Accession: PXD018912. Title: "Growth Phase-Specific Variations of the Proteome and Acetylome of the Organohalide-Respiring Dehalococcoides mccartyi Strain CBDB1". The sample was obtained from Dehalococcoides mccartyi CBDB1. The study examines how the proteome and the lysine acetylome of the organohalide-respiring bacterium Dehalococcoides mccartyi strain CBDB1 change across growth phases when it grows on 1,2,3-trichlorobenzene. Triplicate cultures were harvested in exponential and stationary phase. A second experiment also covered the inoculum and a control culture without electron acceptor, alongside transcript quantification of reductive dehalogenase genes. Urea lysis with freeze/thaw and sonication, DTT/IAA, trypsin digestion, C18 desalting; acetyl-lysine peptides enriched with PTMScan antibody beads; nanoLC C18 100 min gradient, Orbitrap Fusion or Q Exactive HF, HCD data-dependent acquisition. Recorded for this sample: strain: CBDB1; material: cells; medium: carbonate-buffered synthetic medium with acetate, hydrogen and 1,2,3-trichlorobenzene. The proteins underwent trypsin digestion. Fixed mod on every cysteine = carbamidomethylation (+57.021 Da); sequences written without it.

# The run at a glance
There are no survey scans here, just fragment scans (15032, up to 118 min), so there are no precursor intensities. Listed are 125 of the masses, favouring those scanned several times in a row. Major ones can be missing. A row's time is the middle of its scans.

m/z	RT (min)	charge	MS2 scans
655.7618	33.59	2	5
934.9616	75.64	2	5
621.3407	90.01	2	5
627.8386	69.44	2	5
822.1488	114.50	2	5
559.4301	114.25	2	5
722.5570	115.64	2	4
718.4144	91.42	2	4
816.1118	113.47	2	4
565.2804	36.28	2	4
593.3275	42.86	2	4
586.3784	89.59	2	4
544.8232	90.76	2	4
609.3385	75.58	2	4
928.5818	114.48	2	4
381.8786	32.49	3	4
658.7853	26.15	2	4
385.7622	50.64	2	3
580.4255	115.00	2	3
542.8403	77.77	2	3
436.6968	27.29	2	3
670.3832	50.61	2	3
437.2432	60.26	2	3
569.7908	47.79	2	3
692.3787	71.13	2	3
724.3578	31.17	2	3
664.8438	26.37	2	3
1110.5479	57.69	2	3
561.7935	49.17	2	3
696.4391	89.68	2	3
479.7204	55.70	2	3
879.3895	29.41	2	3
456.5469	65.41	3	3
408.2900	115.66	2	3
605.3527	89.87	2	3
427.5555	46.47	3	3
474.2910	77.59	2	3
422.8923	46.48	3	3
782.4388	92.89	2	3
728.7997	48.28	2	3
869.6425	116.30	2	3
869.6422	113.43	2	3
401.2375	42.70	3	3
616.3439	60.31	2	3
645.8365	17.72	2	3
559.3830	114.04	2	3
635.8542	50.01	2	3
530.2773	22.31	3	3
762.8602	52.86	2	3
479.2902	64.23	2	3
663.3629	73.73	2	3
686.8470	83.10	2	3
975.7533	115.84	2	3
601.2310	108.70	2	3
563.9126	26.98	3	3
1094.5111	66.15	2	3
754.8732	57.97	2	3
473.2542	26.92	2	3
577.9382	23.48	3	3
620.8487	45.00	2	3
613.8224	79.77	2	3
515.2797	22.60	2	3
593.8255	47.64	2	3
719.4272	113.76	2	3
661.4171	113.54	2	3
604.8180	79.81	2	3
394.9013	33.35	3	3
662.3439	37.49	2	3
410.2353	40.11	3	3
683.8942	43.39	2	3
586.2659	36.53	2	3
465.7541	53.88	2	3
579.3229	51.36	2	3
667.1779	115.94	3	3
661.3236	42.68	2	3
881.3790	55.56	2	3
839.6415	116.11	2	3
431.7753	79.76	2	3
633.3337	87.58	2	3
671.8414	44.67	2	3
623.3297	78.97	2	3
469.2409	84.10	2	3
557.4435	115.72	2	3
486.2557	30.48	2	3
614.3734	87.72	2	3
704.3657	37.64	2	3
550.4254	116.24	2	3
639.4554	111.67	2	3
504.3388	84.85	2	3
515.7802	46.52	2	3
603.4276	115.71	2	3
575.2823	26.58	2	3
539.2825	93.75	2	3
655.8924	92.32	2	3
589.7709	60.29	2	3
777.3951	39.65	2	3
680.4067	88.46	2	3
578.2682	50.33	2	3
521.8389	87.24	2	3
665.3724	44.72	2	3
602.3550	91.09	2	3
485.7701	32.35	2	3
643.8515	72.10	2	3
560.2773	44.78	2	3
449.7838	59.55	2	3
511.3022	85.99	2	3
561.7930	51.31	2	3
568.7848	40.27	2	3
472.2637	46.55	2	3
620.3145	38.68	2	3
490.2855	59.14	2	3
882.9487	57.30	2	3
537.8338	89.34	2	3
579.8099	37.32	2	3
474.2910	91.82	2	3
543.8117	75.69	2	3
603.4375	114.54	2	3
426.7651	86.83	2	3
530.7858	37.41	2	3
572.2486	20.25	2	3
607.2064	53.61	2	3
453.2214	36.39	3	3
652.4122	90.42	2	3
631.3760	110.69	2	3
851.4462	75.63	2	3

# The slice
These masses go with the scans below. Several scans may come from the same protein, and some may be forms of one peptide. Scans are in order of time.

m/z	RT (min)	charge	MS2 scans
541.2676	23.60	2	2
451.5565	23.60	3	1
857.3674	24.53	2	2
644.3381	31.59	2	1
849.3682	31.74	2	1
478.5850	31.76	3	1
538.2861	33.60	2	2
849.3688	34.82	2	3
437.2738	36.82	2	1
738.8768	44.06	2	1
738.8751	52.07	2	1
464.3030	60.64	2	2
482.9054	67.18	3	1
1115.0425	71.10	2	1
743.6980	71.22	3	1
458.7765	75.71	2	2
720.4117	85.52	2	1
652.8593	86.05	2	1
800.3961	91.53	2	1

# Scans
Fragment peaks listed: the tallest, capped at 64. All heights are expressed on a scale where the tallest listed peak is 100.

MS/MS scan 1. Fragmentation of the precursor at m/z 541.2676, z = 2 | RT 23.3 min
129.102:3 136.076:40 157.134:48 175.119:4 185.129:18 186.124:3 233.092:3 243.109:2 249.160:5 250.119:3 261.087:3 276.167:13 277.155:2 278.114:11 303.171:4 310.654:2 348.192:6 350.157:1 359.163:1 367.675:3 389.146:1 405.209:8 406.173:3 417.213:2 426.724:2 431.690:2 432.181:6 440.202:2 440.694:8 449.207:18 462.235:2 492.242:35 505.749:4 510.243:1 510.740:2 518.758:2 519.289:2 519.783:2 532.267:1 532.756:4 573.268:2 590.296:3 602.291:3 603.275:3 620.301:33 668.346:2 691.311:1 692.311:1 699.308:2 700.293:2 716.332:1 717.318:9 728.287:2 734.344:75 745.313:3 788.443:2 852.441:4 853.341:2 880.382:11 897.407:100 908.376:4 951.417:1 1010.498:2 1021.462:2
Plausible peptides:
#1 ALYNQSETR (confident)
Fragment annotation: y1+ +R 175.119 | y2+ +T 276.167 | y3+ +E 405.209 | y4+ +S 492.242 | y5+ +Q 620.301 | y5++ 310.654 | y6+ +N 734.344 | y6++ 367.675 | y7+ +Y 897.407 | y7++ 449.207 | y8+ +L 1010.498 | y8++ 505.749 | b2+ +AL 185.129 | b3+ +Y 348.192 | b4+ +N 462.235 | b5+ +Q 590.296 | y5-H2O+ 602.291 | y5-NH3+ 603.275 | y6-H2O+ 716.332 | y6-NH3+ 717.318 | y6-NH3++ 359.163 | y7-NH3+ 880.382 | y7-H2O++ 440.202 | y7-NH3++ 440.694 | b5-NH3+ 573.268 | a2+ 157.134 | p-H2O++ 532.267 | p-NH3++ 532.756 | internal-NQ 243.109 | internal-LY-CO 249.160 | internal-YN-CO 250.119 | internal-LY 277.155 | internal-YN 278.114 | internal-YNQ 406.173 | imm Y 136.076

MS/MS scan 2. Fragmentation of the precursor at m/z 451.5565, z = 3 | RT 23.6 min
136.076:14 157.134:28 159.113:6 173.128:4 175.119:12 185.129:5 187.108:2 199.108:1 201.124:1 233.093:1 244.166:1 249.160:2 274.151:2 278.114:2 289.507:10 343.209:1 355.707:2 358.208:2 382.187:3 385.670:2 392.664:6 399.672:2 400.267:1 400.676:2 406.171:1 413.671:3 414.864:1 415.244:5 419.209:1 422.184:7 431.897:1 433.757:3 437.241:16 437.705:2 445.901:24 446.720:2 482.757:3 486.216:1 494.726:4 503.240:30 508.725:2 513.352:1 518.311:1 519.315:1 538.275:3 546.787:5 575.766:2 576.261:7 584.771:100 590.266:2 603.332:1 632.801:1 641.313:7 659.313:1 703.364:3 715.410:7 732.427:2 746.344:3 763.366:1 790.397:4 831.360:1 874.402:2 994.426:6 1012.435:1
Relative to scan 1, the neutral mass is about 271.13 Da heavier. Shared peaks include scan 1's b2+ and y1+. Shifted by that mass, divided by the ion's charge: scan 1's y4+ to 763.366 (y6+ here), y6++ to 503.240 (y8++ here), y7++ to 584.771 (y9++ here), y8++ to 641.313 (y10++ here).
Plausible peptides:
#1 ALYNQSETRDR (confident)
Fragment annotation: y1+ +R 175.119 | y4++ +TRD 274.151 | y6+ +SE 763.366 | y6++ 382.187 | y8++ +NQ 503.240 | y9++ +Y 584.771 | y10++ +L 641.313 | b2+ +AL 185.129 | y6-NH3+ 746.344 | y7-NH3+ 874.402 | y7-NH3++ 437.705 | y8-NH3++ 494.726 | y9-H2O++ 575.766 | y9-NH3++ 576.261 | y10-NH3++ 632.801 | b6-H2O+ 659.313 | a2+ 157.134 | internal-YN 278.114 | internal-YNQ 406.171 | imm Y 136.076

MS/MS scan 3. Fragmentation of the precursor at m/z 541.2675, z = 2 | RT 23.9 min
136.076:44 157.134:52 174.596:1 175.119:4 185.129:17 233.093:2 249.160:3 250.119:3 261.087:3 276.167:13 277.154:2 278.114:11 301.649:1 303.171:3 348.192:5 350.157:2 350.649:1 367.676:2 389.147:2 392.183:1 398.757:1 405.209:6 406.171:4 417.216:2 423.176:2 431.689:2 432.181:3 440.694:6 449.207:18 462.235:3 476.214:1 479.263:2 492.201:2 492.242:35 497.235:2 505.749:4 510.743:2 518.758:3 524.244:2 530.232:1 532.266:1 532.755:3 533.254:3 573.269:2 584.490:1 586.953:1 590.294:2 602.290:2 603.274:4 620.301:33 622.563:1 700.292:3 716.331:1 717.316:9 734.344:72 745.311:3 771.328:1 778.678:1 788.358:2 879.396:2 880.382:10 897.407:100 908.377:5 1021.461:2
The same precursor as scan 1. Shared peaks include scan 1's y3+, y4+, y5+, y6+, y6++, y7+, y7++ and y8++.
Plausible peptides:
#1 ALYNQSETR (confident)
Fragment annotation: y1+ +R 175.119 | y2+ +T 276.167 | y3+ +E 405.209 | y4+ +S 492.242 | y5+ +Q 620.301 | y6+ +N 734.344 | y6++ 367.676 | y7+ +Y 897.407 | y7++ 449.207 | y8++ +L 505.749 | b2+ +AL 185.129 | b3+ +Y 348.192 | b4+ +N 462.235 | b5+ +Q 590.294 | y5-H2O+ 602.290 | y5-NH3+ 603.274 | y5-H2O++ 301.649 | y6-H2O+ 716.331 | y6-NH3+ 717.316 | y7-H2O+ 879.396 | y7-NH3+ 880.382 | y7-NH3++ 440.694 | y8-NH3++ 497.235 | b5-NH3+ 573.269 | b7-H2O+ 788.358 | a2+ 157.134 | p-H2O++ 532.266 | p-NH3++ 532.755 | internal-LY-CO 249.160 | internal-YN-CO 250.119 | internal-LY 277.154 | internal-YN 278.114 | internal-YNQ 406.171 | imm Y 136.076 | p-NH3++ iso1 533.254

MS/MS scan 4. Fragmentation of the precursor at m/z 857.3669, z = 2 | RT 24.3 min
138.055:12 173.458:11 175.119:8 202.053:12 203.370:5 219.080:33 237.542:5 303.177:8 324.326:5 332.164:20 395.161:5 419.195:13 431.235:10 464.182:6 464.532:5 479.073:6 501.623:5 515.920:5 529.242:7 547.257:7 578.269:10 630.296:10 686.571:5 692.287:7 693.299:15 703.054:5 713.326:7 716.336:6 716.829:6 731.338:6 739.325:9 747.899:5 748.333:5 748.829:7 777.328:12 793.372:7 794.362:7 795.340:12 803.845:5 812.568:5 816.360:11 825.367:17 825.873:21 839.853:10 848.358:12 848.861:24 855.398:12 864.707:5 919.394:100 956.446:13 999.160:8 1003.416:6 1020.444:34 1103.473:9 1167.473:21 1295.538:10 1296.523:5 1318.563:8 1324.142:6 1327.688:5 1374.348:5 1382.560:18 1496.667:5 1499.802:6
Plausible peptides:
#1 AM(+15.99)LSQMTPEDM(+31.99)QQR (tentative)
#2 AM(+15.99)LSQM(+31.99)TPEDMQQR (doubtful)
Fragment annotation, assuming the first: y1+ +R 175.119 | y2+ +Q 303.177 | y3+ +Q 431.235 | y9+ 1167.473 | y10+ +Q 1295.538 | y11+ +S 1382.560 | y12++ +L 748.333 | b2+ +AM(+15.99) 219.080 | b3+ +L 332.164 | b4+ +S 419.195 | b5+ +Q 547.257 | y12-H2O++ 739.325 | b5-H2O+ 529.242 | p-CH4SO++ 825.367 | p-H2O++ 848.358 | p-NH3++ 848.861 | y12++ iso1 748.829 | p-CH4SO++ iso1 825.873

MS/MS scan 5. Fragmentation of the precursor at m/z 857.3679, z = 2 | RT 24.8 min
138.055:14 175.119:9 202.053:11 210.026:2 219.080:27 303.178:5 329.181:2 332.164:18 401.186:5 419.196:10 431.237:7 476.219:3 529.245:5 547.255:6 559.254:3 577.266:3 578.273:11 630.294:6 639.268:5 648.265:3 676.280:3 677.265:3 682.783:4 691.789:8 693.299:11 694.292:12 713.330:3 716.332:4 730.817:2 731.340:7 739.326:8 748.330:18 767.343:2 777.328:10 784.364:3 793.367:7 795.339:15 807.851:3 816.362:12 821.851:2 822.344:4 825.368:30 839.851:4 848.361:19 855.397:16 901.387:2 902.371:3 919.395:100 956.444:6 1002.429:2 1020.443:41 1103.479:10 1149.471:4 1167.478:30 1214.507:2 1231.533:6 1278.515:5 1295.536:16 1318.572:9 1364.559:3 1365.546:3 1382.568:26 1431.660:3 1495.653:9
Plausible peptides:
#1 AMLSQM(+31.99)TPEDM(+15.99)QQR (leaning)
#2 AM(+31.99)LSQMTPEDM(+15.99)QQR (doubtful)
Fragment annotation, assuming the first: y1+ +R 175.119 | y2+ +Q 303.178 | y3+ +Q 431.237 | y4+ +M(+15.99) 578.273 | y5+ +D 693.299 | y6+ +E 822.344 | y7+ +P 919.395 | y8+ +T 1020.443 | y13++ 821.851 | b6+ 694.292 | b7+ +T 795.339 | y7-CH4SO+ 855.397 | y7-H2O+ 901.387 | y7-NH3+ 902.371 | y8-CH4SO+ 956.444 | y8-H2O+ 1002.429 | b6-H2O+ 676.280 | b6-NH3+ 677.265 | b7-H2O+ 777.328 | a7+ 767.343 | p-CH4SO++ 825.368 | p-H2O++ 848.361 | internal-LSQ 329.181 | internal-MLS 332.164

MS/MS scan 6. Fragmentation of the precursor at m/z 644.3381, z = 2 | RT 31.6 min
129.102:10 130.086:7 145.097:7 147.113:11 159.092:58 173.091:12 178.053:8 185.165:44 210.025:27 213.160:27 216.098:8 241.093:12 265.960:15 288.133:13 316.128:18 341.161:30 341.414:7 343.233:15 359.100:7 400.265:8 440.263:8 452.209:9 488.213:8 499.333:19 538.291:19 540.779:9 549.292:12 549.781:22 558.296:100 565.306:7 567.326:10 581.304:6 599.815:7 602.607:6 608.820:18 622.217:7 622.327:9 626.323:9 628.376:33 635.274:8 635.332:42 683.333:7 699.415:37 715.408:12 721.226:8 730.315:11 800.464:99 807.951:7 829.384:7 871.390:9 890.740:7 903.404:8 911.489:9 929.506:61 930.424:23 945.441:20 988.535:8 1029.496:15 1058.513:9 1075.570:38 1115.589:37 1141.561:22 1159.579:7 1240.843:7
Plausible peptides:
#1 ATWETAERPVK (confident)
Fragment annotation: y1+ +K 147.113 | y3+ +PV 343.233 | y4+ +R 499.333 | y5+ +E 628.376 | y6+ +A 699.415 | y7+ +T 800.464 | y8+ +E 929.506 | y9+ +W 1115.589 | y9++ 558.296 | y10++ +T 608.820 | b2+ +AT 173.091 | b4+ +WE 488.213 | b8+ 945.441 | b10+ +PV 1141.561 | y1-H2O+ 129.102 | y1-NH3+ 130.086 | y8-H2O+ 911.489 | y9-H2O++ 549.292 | y9-NH3++ 549.781 | y10-H2O++ 599.815 | b3-H2O+ 341.161 | a2+ 145.097 | p-H2O++ 635.332 | internal-TW 288.133 | internal-WE 316.128 | imm W 159.092

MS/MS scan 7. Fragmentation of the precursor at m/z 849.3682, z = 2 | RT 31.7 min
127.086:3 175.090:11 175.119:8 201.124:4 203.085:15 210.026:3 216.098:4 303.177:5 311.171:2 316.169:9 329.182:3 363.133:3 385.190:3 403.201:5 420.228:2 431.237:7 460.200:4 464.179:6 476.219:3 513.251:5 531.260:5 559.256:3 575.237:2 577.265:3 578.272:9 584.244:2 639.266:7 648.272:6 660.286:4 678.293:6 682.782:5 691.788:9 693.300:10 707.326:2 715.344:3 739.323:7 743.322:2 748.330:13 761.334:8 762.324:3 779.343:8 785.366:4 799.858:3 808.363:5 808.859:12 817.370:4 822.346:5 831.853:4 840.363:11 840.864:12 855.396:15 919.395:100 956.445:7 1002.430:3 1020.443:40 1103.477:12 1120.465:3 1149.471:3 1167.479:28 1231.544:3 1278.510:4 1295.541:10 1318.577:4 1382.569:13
Plausible peptides:
#1 AMLSQM(+15.99)TPEDM(+15.99)QQR (confident)
Fragment annotation: y1+ +R 175.119 | y2+ +Q 303.177 | y3+ +Q 431.237 | y4+ +M(+15.99) 578.272 | y5+ +D 693.300 | y6+ +E 822.346 | y7+ +P 919.395 | y7++ 460.200 | y8+ +T 1020.443 | y9+ +M(+15.99) 1167.479 | y9++ 584.244 | y10+ +Q 1295.541 | y10++ 648.272 | y11+ +S 1382.569 | y11++ 691.788 | y12++ +L 748.330 | b2+ +AM 203.085 | b3+ +L 316.169 | b4+ +S 403.201 | b5+ +Q 531.260 | b6+ +M(+15.99) 678.293 | b7+ +T 779.343 | b10+ +PED 1120.465 | y7-CH4SO+ 855.396 | y8-CH4SO+ 956.445 | y8-H2O+ 1002.430 | y9-CH4SO+ 1103.477 | y9-H2O+ 1149.471 | y9-H2O++ 575.237 | y10-CH4SO+ 1231.544 | y10-NH3+ 1278.510 | y10-H2O++ 639.266 | y11-CH4SO+ 1318.577 | y11-H2O++ 682.782 | y12-H2O++ 739.323 | b4-H2O+ 385.190 | b5-H2O+ 513.251 | b6-H2O+ 660.286 | b7-CH4SO+ 715.344 | b7-H2O+ 761.334 | b7-NH3+ 762.324 | a2+ 175.090 | p-CH4SO++ 817.370 | p-H2O++ 840.363 | p-NH3++ 840.864 | internal-LS 201.124 | internal-SQ 216.098 | internal-LSQ-H2O 311.171 | internal-LSQ 329.182 | internal-SQM(+15.99) 363.133 | internal-SQM(+15.99)T 464.179 | internal-LSQM(+15.99) 476.219

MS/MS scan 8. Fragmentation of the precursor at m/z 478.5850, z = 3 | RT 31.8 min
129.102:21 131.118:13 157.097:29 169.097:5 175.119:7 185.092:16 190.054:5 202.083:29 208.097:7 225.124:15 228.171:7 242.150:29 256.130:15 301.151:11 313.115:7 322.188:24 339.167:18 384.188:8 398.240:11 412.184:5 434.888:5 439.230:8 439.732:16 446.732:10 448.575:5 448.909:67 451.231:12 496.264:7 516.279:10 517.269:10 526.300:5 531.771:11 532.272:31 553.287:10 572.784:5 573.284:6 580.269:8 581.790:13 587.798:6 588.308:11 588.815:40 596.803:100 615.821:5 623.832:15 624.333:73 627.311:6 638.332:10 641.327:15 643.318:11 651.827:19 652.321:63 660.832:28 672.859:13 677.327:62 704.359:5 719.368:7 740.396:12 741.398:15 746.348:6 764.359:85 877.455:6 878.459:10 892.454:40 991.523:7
Plausible peptides:
#1 LQSNVKSPEEFR (confident)
Fragment annotation: y1+ +R 175.119 | y2+ +F 322.188 | y3+ +E 451.231 | y4+ +E 580.269 | y5+ +P 677.327 | y5++ 339.167 | y6+ +S 764.359 | y7+ +K 892.454 | y7++ 446.732 | y8+ +V 991.523 | y8++ 496.264 | y9++ +N 553.287 | y10++ +S 596.803 | y11++ +Q 660.832 | b2+ +LQ 242.150 | y6-H2O+ 746.348 | y10-H2O++ 587.798 | y11-H2O++ 651.827 | y11-NH3++ 652.321 | b2-NH3+ 225.124 | b7-NH3+ 740.396 | internal-SP-CO 157.097 | internal-SP 185.092 | internal-SN 202.083 | internal-VK 228.171 | internal-SNV 301.151

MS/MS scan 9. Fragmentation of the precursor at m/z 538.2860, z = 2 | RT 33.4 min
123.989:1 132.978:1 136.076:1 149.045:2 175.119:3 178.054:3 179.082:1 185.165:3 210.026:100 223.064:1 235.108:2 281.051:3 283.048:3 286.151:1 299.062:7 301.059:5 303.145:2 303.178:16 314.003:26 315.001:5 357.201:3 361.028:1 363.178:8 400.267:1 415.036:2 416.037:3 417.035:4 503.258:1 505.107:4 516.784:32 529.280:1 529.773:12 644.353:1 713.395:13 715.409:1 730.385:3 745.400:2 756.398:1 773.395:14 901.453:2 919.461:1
Plausible peptides:
#1 (+43.01)-YRPLAEQR (leaning)
Fragment annotation: y1+ +R 175.119 | y2+ +Q 303.178 | y4+ +AE 503.258 | y6+ +PL 713.395 | y6++ 357.201 | b2+ +(+43.01)-YR 363.178 | b5+ +PLA 644.353 | b6+ +E 773.395 | b7+ +Q 901.453 | y2-NH3+ 286.151 | a1+ 179.082 | a6+ 745.400 | p-H2O++ 529.280 | p-NH3++ 529.773 | imm Y 136.076

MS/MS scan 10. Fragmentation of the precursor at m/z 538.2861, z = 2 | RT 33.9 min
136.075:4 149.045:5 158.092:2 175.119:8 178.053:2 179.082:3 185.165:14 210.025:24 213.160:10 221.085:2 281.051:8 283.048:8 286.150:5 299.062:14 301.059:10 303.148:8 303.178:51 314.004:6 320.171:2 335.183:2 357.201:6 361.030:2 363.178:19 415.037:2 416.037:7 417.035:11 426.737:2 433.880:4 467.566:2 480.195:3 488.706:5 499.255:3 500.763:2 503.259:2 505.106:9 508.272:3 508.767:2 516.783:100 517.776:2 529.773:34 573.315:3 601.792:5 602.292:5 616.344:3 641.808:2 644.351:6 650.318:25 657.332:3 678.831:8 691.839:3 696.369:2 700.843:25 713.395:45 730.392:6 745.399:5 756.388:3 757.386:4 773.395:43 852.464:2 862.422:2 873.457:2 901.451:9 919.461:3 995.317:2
Plausible peptides:
#1 (+43.01)-YRPLAEQR (fairly confident)
Fragment annotation: y1+ +R 175.119 | y2+ +Q 303.178 | y4+ +AE 503.259 | y5+ +L 616.344 | y6+ +P 713.395 | y6++ 357.201 | b2+ +(+43.01)-YR 363.178 | b4+ +PL 573.315 | b5+ +A 644.351 | b6+ +E 773.395 | b7+ +Q 901.451 | y1-NH3+ 158.092 | y2-NH3+ 286.150 | y6-NH3+ 696.369 | y7-NH3+ 852.464 | y7-NH3++ 426.737 | a1+ 179.082 | a2+ 335.183 | a6+ 745.399 | a7+ 873.457 | p-NH3++ 529.773 | imm Y 136.075

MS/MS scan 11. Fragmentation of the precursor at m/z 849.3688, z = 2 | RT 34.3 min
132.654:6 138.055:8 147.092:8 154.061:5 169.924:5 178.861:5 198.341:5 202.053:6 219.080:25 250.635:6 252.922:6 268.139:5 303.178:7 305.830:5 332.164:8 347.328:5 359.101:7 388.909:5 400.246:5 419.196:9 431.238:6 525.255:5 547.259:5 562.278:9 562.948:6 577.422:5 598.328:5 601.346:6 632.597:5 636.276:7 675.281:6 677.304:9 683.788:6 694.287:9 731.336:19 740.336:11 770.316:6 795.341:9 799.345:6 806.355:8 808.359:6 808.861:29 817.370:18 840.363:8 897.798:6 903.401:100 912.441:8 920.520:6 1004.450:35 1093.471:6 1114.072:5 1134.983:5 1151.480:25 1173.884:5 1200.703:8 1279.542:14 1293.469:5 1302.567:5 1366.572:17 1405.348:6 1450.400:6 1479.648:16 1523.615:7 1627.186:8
Plausible peptides:
#1 AM(+15.99)LSQM(+15.99)TPEDMQQR (confident)
Fragment annotation: y2+ +QR 303.178 | y3+ +Q 431.238 | y4+ +M 562.278 | y5+ +D 677.304 | y6+ +E 806.355 | y7+ +P 903.401 | y8+ +T 1004.450 | y9+ +M(+15.99) 1151.480 | y10+ +Q 1279.542 | y11+ +S 1366.572 | y11++ 683.788 | y12+ +L 1479.648 | y12++ 740.336 | b2+ +AM(+15.99) 219.080 | b3+ +L 332.164 | b4+ +S 419.196 | b5+ +Q 547.259 | b6+ +M(+15.99) 694.287 | b7+ +T 795.341 | b13+ 1523.615 | y11-NH3++ 675.281 | y12-H2O++ 731.336 | p-CH4SO++ 817.370 | p-H2O++ 840.363

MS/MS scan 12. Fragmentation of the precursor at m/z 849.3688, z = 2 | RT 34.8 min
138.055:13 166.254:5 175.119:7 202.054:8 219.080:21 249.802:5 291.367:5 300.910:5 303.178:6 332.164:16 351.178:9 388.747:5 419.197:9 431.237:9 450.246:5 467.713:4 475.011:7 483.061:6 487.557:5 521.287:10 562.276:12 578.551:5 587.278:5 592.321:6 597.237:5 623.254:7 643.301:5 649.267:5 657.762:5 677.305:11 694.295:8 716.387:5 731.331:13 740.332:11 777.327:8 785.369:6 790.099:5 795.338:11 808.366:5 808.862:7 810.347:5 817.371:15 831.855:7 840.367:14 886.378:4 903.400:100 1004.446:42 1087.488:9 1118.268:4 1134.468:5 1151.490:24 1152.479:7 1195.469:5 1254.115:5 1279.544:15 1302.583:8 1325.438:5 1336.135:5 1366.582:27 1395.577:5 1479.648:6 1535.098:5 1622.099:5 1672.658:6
The same precursor as scan 11. Shared peaks include that scan's y5+, y7+, y8+, y9+, y10+, y11+, y12+ and y12++.
Plausible peptides:
#1 AM(+15.99)LSQM(+15.99)TPEDMQQR (confident)
Fragment annotation: y1+ +R 175.119 | y2+ +Q 303.178 | y3+ +Q 431.237 | y4+ +M 562.276 | y5+ +D 677.305 | y7+ +PE 903.400 | y8+ +T 1004.446 | y9+ +M(+15.99) 1151.490 | y10+ +Q 1279.544 | y11+ +S 1366.582 | y12+ +L 1479.648 | y12++ 740.332 | b2+ +AM(+15.99) 219.080 | b3+ +L 332.164 | b4+ +S 419.197 | b6+ +QM(+15.99) 694.295 | b7+ +T 795.338 | y7-NH3+ 886.378 | y9-CH4SO+ 1087.488 | y11-CH4SO+ 1302.583 | y12-H2O++ 731.331 | b7-H2O+ 777.327 | p-CH4SO++ 817.371 | p-H2O++ 840.367

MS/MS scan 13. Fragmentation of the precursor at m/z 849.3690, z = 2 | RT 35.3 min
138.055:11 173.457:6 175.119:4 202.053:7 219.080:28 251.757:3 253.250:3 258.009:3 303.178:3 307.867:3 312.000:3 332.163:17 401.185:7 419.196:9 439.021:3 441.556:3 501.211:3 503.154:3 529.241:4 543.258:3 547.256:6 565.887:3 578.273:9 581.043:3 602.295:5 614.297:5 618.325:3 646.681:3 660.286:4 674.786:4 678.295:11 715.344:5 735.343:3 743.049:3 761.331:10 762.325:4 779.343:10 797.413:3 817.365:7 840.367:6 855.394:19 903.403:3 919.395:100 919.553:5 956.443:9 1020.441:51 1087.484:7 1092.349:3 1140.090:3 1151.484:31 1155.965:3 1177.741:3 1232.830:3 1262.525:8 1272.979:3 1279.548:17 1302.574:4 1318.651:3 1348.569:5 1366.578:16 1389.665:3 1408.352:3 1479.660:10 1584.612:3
Same precursor as scan 11. A modification may sit on another residue here, which would move the fragments between the two sites. Recurring here: scan 11's b3+, b4+, b5+, y2+, y9+, y10+, y11+ and y12+.
Plausible peptides:
#1 AM(+15.99)LSQMTPEDM(+15.99)QQR (confident)
Fragment annotation: y1+ +R 175.119 | y2+ +Q 303.178 | y4+ +M(+15.99)Q 578.273 | y7+ +PED 919.395 | y8+ +T 1020.441 | y9+ +M 1151.484 | y10+ +Q 1279.548 | y11+ +S 1366.578 | y12+ +L 1479.660 | b2+ +AM(+15.99) 219.080 | b3+ +L 332.163 | b4+ +S 419.196 | b5+ +Q 547.256 | b6+ +M 678.295 | b7+ +T 779.343 | y7-CH4SO+ 855.394 | y8-CH4SO+ 956.443 | y9-CH4SO+ 1087.484 | y10-NH3+ 1262.525 | y11-CH4SO+ 1302.574 | y11-H2O+ 1348.569 | y11-H2O++ 674.786 | b4-H2O+ 401.185 | b5-H2O+ 529.241 | b6-CH4SO+ 614.297 | b6-H2O+ 660.286 | b7-CH4SO+ 715.344 | b7-H2O+ 761.331 | p-CH4SO++ 817.365 | p-H2O++ 840.367

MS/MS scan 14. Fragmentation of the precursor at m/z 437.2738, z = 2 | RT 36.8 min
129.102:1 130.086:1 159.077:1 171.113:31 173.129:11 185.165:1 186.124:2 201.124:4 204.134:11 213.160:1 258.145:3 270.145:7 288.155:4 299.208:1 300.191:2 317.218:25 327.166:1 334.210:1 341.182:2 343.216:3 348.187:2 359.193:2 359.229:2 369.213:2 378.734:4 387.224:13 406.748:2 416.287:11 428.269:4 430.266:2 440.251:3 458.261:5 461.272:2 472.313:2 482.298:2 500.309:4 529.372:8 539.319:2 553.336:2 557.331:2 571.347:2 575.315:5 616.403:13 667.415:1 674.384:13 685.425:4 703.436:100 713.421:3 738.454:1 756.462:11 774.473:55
Plausible peptides:
#1 VASSLVLGK (confident)
Fragment annotation: y2+ +GK 204.134 | y3+ +L 317.218 | y4+ +V 416.287 | y5+ +L 529.372 | y6+ +S 616.403 | y7+ +S 703.436 | y8+ +A 774.473 | b2+ +VA 171.113 | b3+ +S 258.145 | b5+ +SL 458.261 | b6+ +V 557.331 | y1-H2O+ 129.102 | y1-NH3+ 130.086 | y2-H2O+ 186.124 | y3-H2O+ 299.208 | y3-NH3+ 300.191 | y7-H2O+ 685.425 | y7-H2O++ 343.216 | y8-H2O+ 756.462 | y8-H2O++ 378.734 | b4-H2O+ 327.166 | b5-H2O+ 440.251 | b6-H2O+ 539.319 | a5+ 430.266 | p-H2O++ 428.269 | internal-AS 159.077 | internal-SL-CO 173.129 | internal-LV-CO 185.165 | internal-SL 201.124 | internal-LV 213.160 | internal-SSL-H2O 270.145 | internal-SSL 288.155 | internal-ASSL 359.193 | internal-SSLV 387.224

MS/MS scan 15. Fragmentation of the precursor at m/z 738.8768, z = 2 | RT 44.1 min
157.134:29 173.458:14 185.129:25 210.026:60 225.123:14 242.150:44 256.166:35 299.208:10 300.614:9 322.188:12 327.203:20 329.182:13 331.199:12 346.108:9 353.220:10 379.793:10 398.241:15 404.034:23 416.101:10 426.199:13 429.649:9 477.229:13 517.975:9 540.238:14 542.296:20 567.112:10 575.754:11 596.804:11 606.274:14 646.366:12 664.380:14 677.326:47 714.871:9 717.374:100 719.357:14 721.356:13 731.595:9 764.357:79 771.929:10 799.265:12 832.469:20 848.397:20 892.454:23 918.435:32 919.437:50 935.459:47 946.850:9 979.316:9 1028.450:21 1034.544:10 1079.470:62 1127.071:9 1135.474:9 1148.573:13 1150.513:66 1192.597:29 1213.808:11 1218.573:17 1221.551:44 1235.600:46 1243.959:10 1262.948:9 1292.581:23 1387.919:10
Against scan 8, the neutral mass is about 43.01 Da heavier. The peaks in common include scan 8's b2+, y2+, y5+ and y6+. Moved by the same mass: that scan's y7+ to 935.459.
Plausible peptides:
#1 LQSNVK(+43.01)SPEEFR (fairly confident)
Fragment annotation: y2+ +FR 322.188 | y5+ +PEE 677.326 | y6+ +S 764.357 | y7+ +K(+43.01) 935.459 | y9+ +NV 1148.573 | y10+ +S 1235.600 | b2+ +LQ 242.150 | b3+ +S 329.182 | b5+ +NV 542.296 | y7-NH3+ 918.435 | y10-NH3+ 1218.573 | b2-NH3+ 225.123 | b4-NH3+ 426.199

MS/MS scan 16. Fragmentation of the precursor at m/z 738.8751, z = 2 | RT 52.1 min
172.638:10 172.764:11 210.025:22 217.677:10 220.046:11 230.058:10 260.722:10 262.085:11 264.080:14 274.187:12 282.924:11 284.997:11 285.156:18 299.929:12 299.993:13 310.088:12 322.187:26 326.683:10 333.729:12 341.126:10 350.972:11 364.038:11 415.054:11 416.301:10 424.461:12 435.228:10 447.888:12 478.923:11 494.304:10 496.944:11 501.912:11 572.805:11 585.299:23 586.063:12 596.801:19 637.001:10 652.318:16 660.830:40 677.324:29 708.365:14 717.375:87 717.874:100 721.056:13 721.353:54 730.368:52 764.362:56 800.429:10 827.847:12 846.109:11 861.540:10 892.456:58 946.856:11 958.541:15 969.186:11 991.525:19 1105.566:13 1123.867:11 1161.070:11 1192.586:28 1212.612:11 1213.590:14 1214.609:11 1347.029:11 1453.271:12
Same precursor as scan 15, but 8 min later. A modification may sit on another residue here, which would move the fragments between the two sites. The peaks in common include scan 15's y2+, y5+ and y6+.
Plausible peptides:
#1 (+43.01)-LQSNVKSPEEFR (fairly confident)
Fragment annotation: y2+ +FR 322.187 | y5+ +PEE 677.324 | y6+ +S 764.362 | y7+ +K 892.456 | y8+ +V 991.525 | y9+ +N 1105.566 | y10+ +S 1192.586 | y10++ 596.801 | y11++ +Q 660.830 | b2+ +(+43.01)-LQ 285.156 | b5+ +SNV 585.299 | b7+ +KS 800.429 | y11-NH3++ 652.318 | p-NH3++ 730.368

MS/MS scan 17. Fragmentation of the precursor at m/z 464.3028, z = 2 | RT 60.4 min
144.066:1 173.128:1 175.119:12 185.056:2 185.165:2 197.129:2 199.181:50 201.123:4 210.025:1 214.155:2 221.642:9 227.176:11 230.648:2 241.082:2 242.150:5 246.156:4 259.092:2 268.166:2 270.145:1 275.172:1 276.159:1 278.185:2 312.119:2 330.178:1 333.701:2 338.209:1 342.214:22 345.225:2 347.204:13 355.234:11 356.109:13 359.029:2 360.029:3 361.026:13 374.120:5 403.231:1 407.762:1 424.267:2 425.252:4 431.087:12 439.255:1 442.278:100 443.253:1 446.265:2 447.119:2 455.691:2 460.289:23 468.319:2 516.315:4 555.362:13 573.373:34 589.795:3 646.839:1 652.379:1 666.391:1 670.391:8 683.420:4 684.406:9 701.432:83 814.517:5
Plausible peptides:
#1 LIQLLTAR (confident)
Fragment annotation: y1+ +R 175.119 | y2+ +A 246.156 | y3+ +T 347.204 | y4+ +L 460.289 | y4++ 230.648 | y5+ +L 573.373 | y6+ +Q 701.432 | y7+ +I 814.517 | y7++ 407.762 | b2+ +LI 227.176 | b3+ +Q 355.234 | b4+ +L 468.319 | y3-NH3+ 330.178 | y4-H2O+ 442.278 | y4-H2O++ 221.642 | y5-H2O+ 555.362 | y5-H2O++ 278.185 | y6-H2O+ 683.420 | y6-NH3+ 684.406 | y6-H2O++ 342.214 | b3-NH3+ 338.209 | a2+ 199.181 | internal-IQ-CO 214.155 | internal-IQ 242.150

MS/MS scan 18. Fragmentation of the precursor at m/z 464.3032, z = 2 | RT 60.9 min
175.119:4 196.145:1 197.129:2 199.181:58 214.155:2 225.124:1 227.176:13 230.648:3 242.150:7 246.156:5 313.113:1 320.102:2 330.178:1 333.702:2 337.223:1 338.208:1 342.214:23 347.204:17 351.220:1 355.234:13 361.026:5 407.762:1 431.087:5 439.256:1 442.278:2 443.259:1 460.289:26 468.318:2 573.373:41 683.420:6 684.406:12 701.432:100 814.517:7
The same precursor as scan 17. Shared peaks include that scan's y2+, y3+, y4+, y4++, y5+, y6+, y7+ and y7++.
Plausible peptides:
#1 LIQLLTAR (confident)
Fragment annotation: y1+ +R 175.119 | y2+ +A 246.156 | y3+ +T 347.204 | y4+ +L 460.289 | y4++ 230.648 | y5+ +L 573.373 | y6+ +Q 701.432 | y6++ 351.220 | y7+ +I 814.517 | y7++ 407.762 | b2+ +LI 227.176 | b3+ +Q 355.234 | b4+ +L 468.318 | y3-NH3+ 330.178 | y4-H2O+ 442.278 | y4-NH3+ 443.259 | y6-H2O+ 683.420 | y6-NH3+ 684.406 | y6-H2O++ 342.214 | b3-H2O+ 337.223 | b3-NH3+ 338.208 | a2+ 199.181 | internal-IQ-CO 214.155 | internal-IQ 242.150

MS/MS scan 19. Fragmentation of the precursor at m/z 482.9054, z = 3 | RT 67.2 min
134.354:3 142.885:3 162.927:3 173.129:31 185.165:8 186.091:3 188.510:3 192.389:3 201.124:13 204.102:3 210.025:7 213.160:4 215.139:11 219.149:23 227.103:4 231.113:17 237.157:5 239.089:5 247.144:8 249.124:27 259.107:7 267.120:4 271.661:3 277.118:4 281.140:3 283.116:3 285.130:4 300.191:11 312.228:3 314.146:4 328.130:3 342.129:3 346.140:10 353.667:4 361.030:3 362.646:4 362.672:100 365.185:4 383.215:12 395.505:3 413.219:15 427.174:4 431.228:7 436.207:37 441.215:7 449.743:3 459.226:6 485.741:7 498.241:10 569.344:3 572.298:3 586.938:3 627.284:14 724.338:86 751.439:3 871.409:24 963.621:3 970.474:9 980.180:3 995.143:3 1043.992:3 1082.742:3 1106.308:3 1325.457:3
Plausible peptides:
#1 EFSIVFPEDHAR (confident)
Fragment annotation: y3+ +HAR 383.215 | y4+ +D 498.241 | y5+ +E 627.284 | y5++ 314.146 | y6+ +P 724.338 | y6++ 362.672 | y7+ +F 871.409 | y7++ 436.207 | y8+ +V 970.474 | y8++ 485.741 | b2+ +EF 277.118 | y6-H2O++ 353.667 | b2-H2O+ 259.107 | b3-H2O+ 346.140 | b4-H2O+ 459.226 | a2+ 249.124 | internal-SI-CO 173.129 | internal-IV-CO 185.165 | internal-SI 201.124 | internal-IV 213.160 | internal-VF-CO 219.149 | internal-PE 227.103 | internal-VF 247.144 | internal-SIV 300.191 | internal-PED 342.129

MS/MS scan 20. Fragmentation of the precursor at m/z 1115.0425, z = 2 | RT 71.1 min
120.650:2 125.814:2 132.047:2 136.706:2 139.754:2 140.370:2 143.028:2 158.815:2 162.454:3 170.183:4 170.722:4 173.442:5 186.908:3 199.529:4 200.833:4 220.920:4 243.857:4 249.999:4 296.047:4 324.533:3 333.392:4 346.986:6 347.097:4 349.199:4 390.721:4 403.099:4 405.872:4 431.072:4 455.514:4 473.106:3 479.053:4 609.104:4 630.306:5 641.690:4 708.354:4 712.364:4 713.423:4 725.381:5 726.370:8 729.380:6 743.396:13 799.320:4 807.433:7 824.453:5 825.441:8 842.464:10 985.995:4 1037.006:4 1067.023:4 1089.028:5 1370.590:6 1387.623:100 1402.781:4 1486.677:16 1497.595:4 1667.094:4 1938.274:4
Plausible peptides:
#1 LATTENLVPNDEEVDAEIEK (tentative)
Fragment annotation: y12+ 1387.623 | y13+ +V 1486.677 | b6+ 630.306 | b7+ +L 743.396 | b8+ +V 842.464 | y12-NH3+ 1370.590 | b7-H2O+ 725.381 | b7-NH3+ 726.370 | b8-H2O+ 824.453 | b8-NH3+ 825.441

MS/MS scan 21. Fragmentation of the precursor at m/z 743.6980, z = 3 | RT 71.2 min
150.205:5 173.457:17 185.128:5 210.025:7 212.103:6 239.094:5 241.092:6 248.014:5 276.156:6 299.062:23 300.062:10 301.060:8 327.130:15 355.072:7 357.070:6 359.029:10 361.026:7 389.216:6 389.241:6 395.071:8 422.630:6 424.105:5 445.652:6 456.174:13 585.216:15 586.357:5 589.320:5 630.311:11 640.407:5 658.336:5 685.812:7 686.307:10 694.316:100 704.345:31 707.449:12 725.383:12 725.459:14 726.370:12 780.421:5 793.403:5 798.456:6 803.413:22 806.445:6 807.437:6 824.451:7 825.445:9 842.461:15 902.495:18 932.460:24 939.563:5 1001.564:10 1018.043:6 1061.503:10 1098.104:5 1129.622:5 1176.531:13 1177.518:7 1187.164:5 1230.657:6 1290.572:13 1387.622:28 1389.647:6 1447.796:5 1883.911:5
Plausible peptides:
#1 LATTENLVPNDEEVDAEIEK (confident)
Fragment annotation: y2+ +EK 276.156 | y3+ +I 389.241 | y5+ +AE 589.320 | y6+ +D 704.345 | y7+ +V 803.413 | y8+ +E 932.460 | y9+ +E 1061.503 | y10+ +D 1176.531 | y11+ +N 1290.572 | y12+ +P 1387.622 | y12++ 694.316 | b2+ +LA 185.128 | b6+ 630.311 | b8+ +LV 842.461 | b7-H2O+ 725.383 | b7-NH3+ 726.370 | b8-H2O+ 824.451 | b8-NH3+ 825.445 | internal-PN 212.103 | internal-PND 327.130 | internal-PNDE 456.174 | internal-PNDEE 585.216

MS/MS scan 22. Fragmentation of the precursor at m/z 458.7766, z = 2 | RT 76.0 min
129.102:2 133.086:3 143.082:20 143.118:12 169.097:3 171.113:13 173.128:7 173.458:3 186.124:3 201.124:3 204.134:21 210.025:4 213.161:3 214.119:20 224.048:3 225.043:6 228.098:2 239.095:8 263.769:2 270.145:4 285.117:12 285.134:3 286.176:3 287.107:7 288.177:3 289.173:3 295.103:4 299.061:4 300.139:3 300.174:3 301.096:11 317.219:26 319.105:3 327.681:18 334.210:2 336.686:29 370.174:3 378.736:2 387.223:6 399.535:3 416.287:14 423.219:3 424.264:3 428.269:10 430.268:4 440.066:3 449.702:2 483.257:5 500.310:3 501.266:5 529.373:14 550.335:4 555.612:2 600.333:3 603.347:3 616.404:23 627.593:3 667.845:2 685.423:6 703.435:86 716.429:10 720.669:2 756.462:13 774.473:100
Against scan 14, the neutral mass is about 43.01 Da heavier. Shared peaks include scan 14's y2+, y3+, y4+, y5+, y6+, y7+ and y8+. Shifted by that mass: that scan's b2+ to 214.119, b5+ to 501.266, b6+ to 600.333.
Plausible peptides:
#1 (+43.01)-VASSLVLGK (leaning)
Fragment annotation: y2+ +GK 204.134 | y3+ +L 317.219 | y4+ +V 416.287 | y5+ +L 529.373 | y6+ +S 616.404 | y7+ +S 703.435 | y8+ +A 774.473 | b1+ +(+43.01)-V 143.082 | b2+ +A 214.119 | b5+ +SSL 501.266 | b6+ +V 600.333 | y1-H2O+ 129.102 | y7-H2O+ 685.423 | y8-H2O+ 756.462 | y8-H2O++ 378.736 | b4-H2O+ 370.174 | b5-H2O+ 483.257 | a2+ 186.124 | internal-LG-CO 143.118 | internal-LG 171.113 | internal-SL-CO 173.128 | internal-SL 201.124 | internal-LV 213.161 | internal-SSLV 387.223

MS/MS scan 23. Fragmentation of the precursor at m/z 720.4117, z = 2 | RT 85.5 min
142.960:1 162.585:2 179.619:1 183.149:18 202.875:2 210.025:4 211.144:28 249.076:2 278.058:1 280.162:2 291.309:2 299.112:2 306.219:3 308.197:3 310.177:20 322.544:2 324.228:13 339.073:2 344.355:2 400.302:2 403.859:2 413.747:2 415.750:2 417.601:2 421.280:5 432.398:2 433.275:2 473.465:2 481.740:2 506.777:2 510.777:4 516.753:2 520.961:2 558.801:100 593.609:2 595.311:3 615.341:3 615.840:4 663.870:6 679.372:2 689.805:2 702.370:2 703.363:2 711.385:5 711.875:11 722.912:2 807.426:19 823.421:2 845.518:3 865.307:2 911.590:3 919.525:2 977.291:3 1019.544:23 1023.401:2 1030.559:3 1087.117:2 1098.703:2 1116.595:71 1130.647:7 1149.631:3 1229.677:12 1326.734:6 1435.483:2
Plausible peptides:
#1 IPLPPVVELGDYK (confident)
Fragment annotation: y2+ +YK 310.177 | y5+ +LGD 595.311 | y7+ +VE 823.421 | y9+ +PV 1019.544 | y10+ +P 1116.595 | y10++ 558.801 | y11+ +L 1229.677 | y11++ 615.341 | y12+ +P 1326.734 | y12++ 663.870 | b2+ +IP 211.144 | b3+ +L 324.228 | b4+ +P 421.280 | b8+ 845.518 | b11+ +LGD 1130.647 | b3-H2O+ 306.219 | a2+ 183.149 | internal-PLP 308.197 | y11++ iso1 615.840

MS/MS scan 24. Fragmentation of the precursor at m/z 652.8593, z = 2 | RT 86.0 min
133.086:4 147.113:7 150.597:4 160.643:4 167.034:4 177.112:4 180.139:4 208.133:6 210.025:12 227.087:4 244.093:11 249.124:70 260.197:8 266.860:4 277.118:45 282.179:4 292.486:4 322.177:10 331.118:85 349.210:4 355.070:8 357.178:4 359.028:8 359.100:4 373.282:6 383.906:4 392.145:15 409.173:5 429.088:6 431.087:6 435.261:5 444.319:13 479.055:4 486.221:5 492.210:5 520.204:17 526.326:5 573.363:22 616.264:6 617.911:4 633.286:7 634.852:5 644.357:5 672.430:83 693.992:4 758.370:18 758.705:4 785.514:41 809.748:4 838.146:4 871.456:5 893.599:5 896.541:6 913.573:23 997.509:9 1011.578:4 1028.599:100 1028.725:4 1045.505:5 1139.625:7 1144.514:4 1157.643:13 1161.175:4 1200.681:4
Plausible peptides:
#1 FEDQIVEALIK (confident)
Fragment annotation: y1+ +K 147.113 | y2+ +I 260.197 | y3+ +L 373.282 | y4+ +A 444.319 | y5+ +E 573.363 | y6+ +V 672.430 | y7+ +I 785.514 | y8+ +Q 913.573 | y9+ +D 1028.599 | y10+ +E 1157.643 | b2+ +FE 277.118 | b3+ +D 392.145 | b4+ +Q 520.204 | b5+ +I 633.286 | y8-NH3+ 896.541 | y9-NH3+ 1011.578 | y10-H2O+ 1139.625 | b5-NH3+ 616.264 | a2+ 249.124 | a4+ 492.210 | internal-DQ 244.093 | internal-DQI 357.178 | internal-EDQI 486.221

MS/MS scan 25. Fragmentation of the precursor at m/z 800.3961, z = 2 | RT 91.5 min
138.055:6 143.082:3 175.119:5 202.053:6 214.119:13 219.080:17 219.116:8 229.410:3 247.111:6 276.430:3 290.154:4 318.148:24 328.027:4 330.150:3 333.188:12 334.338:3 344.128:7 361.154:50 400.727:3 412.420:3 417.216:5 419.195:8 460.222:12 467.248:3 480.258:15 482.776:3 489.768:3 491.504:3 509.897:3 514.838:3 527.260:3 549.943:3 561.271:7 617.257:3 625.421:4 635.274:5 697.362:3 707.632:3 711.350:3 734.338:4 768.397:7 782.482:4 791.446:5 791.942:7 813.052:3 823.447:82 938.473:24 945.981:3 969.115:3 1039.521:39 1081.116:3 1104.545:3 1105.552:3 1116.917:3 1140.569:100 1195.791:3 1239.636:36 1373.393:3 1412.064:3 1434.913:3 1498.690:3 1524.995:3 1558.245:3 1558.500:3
Plausible peptides:
#1 (+43.01)-VAM(+15.99)VTTDPFVFSAR (fairly confident)
Fragment annotation: y1+ +R 175.119 | y3+ +SA 333.188 | y4+ +F 480.258 | y7+ +PFV 823.447 | y8+ +D 938.473 | y9+ +T 1039.521 | y10+ +T 1140.569 | y11+ +V 1239.636 | b1+ +(+43.01)-V 143.082 | b2+ +A 214.119 | b3+ +M(+15.99) 361.154 | b4+ +V 460.222 | b5+ +T 561.271 | p-CH4SO++ 768.397 | internal-AM(+15.99) 219.080 | internal-M(+15.99)V-CO 219.116 | internal-M(+15.99)V 247.111 | internal-AM(+15.99)V 318.148 | internal-AM(+15.99)VT 419.195

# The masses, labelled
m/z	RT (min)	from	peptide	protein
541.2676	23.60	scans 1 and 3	ALYNQSETR	tig
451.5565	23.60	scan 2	ALYNQSETRDR	tig
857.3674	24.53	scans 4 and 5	AMLSQM(+31.99)TPEDM(+15.99)QQR (site uncertain)	tig
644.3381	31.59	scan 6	ATWETAERPVK	tig
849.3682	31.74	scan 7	AMLSQM(+15.99)TPEDM(+15.99)QQR	tig
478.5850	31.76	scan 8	LQSNVKSPEEFR	tig
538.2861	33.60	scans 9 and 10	(+43.01)-YRPLAEQR	tig
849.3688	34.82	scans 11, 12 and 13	AM(+15.99)LSQM(+15.99)TPEDMQQR	tig
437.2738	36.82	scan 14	VASSLVLGK	tig
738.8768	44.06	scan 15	LQSNVK(+43.01)SPEEFR	tig
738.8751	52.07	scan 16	(+43.01)-LQSNVKSPEEFR	tig
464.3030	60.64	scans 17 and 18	LIQLLTAR	tig
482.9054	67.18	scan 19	EFSIVFPEDHAR	tig
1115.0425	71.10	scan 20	LATTENLVPNDEEVDAEIEK (uncertain)	tig, if the peptide is right
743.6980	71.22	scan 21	LATTENLVPNDEEVDAEIEK	tig
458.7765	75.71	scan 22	(+43.01)-VASSLVLGK (uncertain)	tig, if the peptide is right
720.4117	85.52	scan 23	IPLPPVVELGDYK	tig
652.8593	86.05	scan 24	FEDQIVEALIK	tig
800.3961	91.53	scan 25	(+43.01)-VAM(+15.99)VTTDPFVFSAR	tig

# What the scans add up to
- Scans 1, 2, 3, 4, 5, 6, 7, 8, 10, 11, 12, 13, 14, 15, 16, 17, 18, 19, 21, 23, 24 and 25: 13 peptides of Trigger factor (tig, Q3ZX83). These scans cover residues 93-119, 147-157, 210-221, 284-294, 320-382 and 396-414 of its 447 residues. Scans 9, 20 and 22 may belong here too.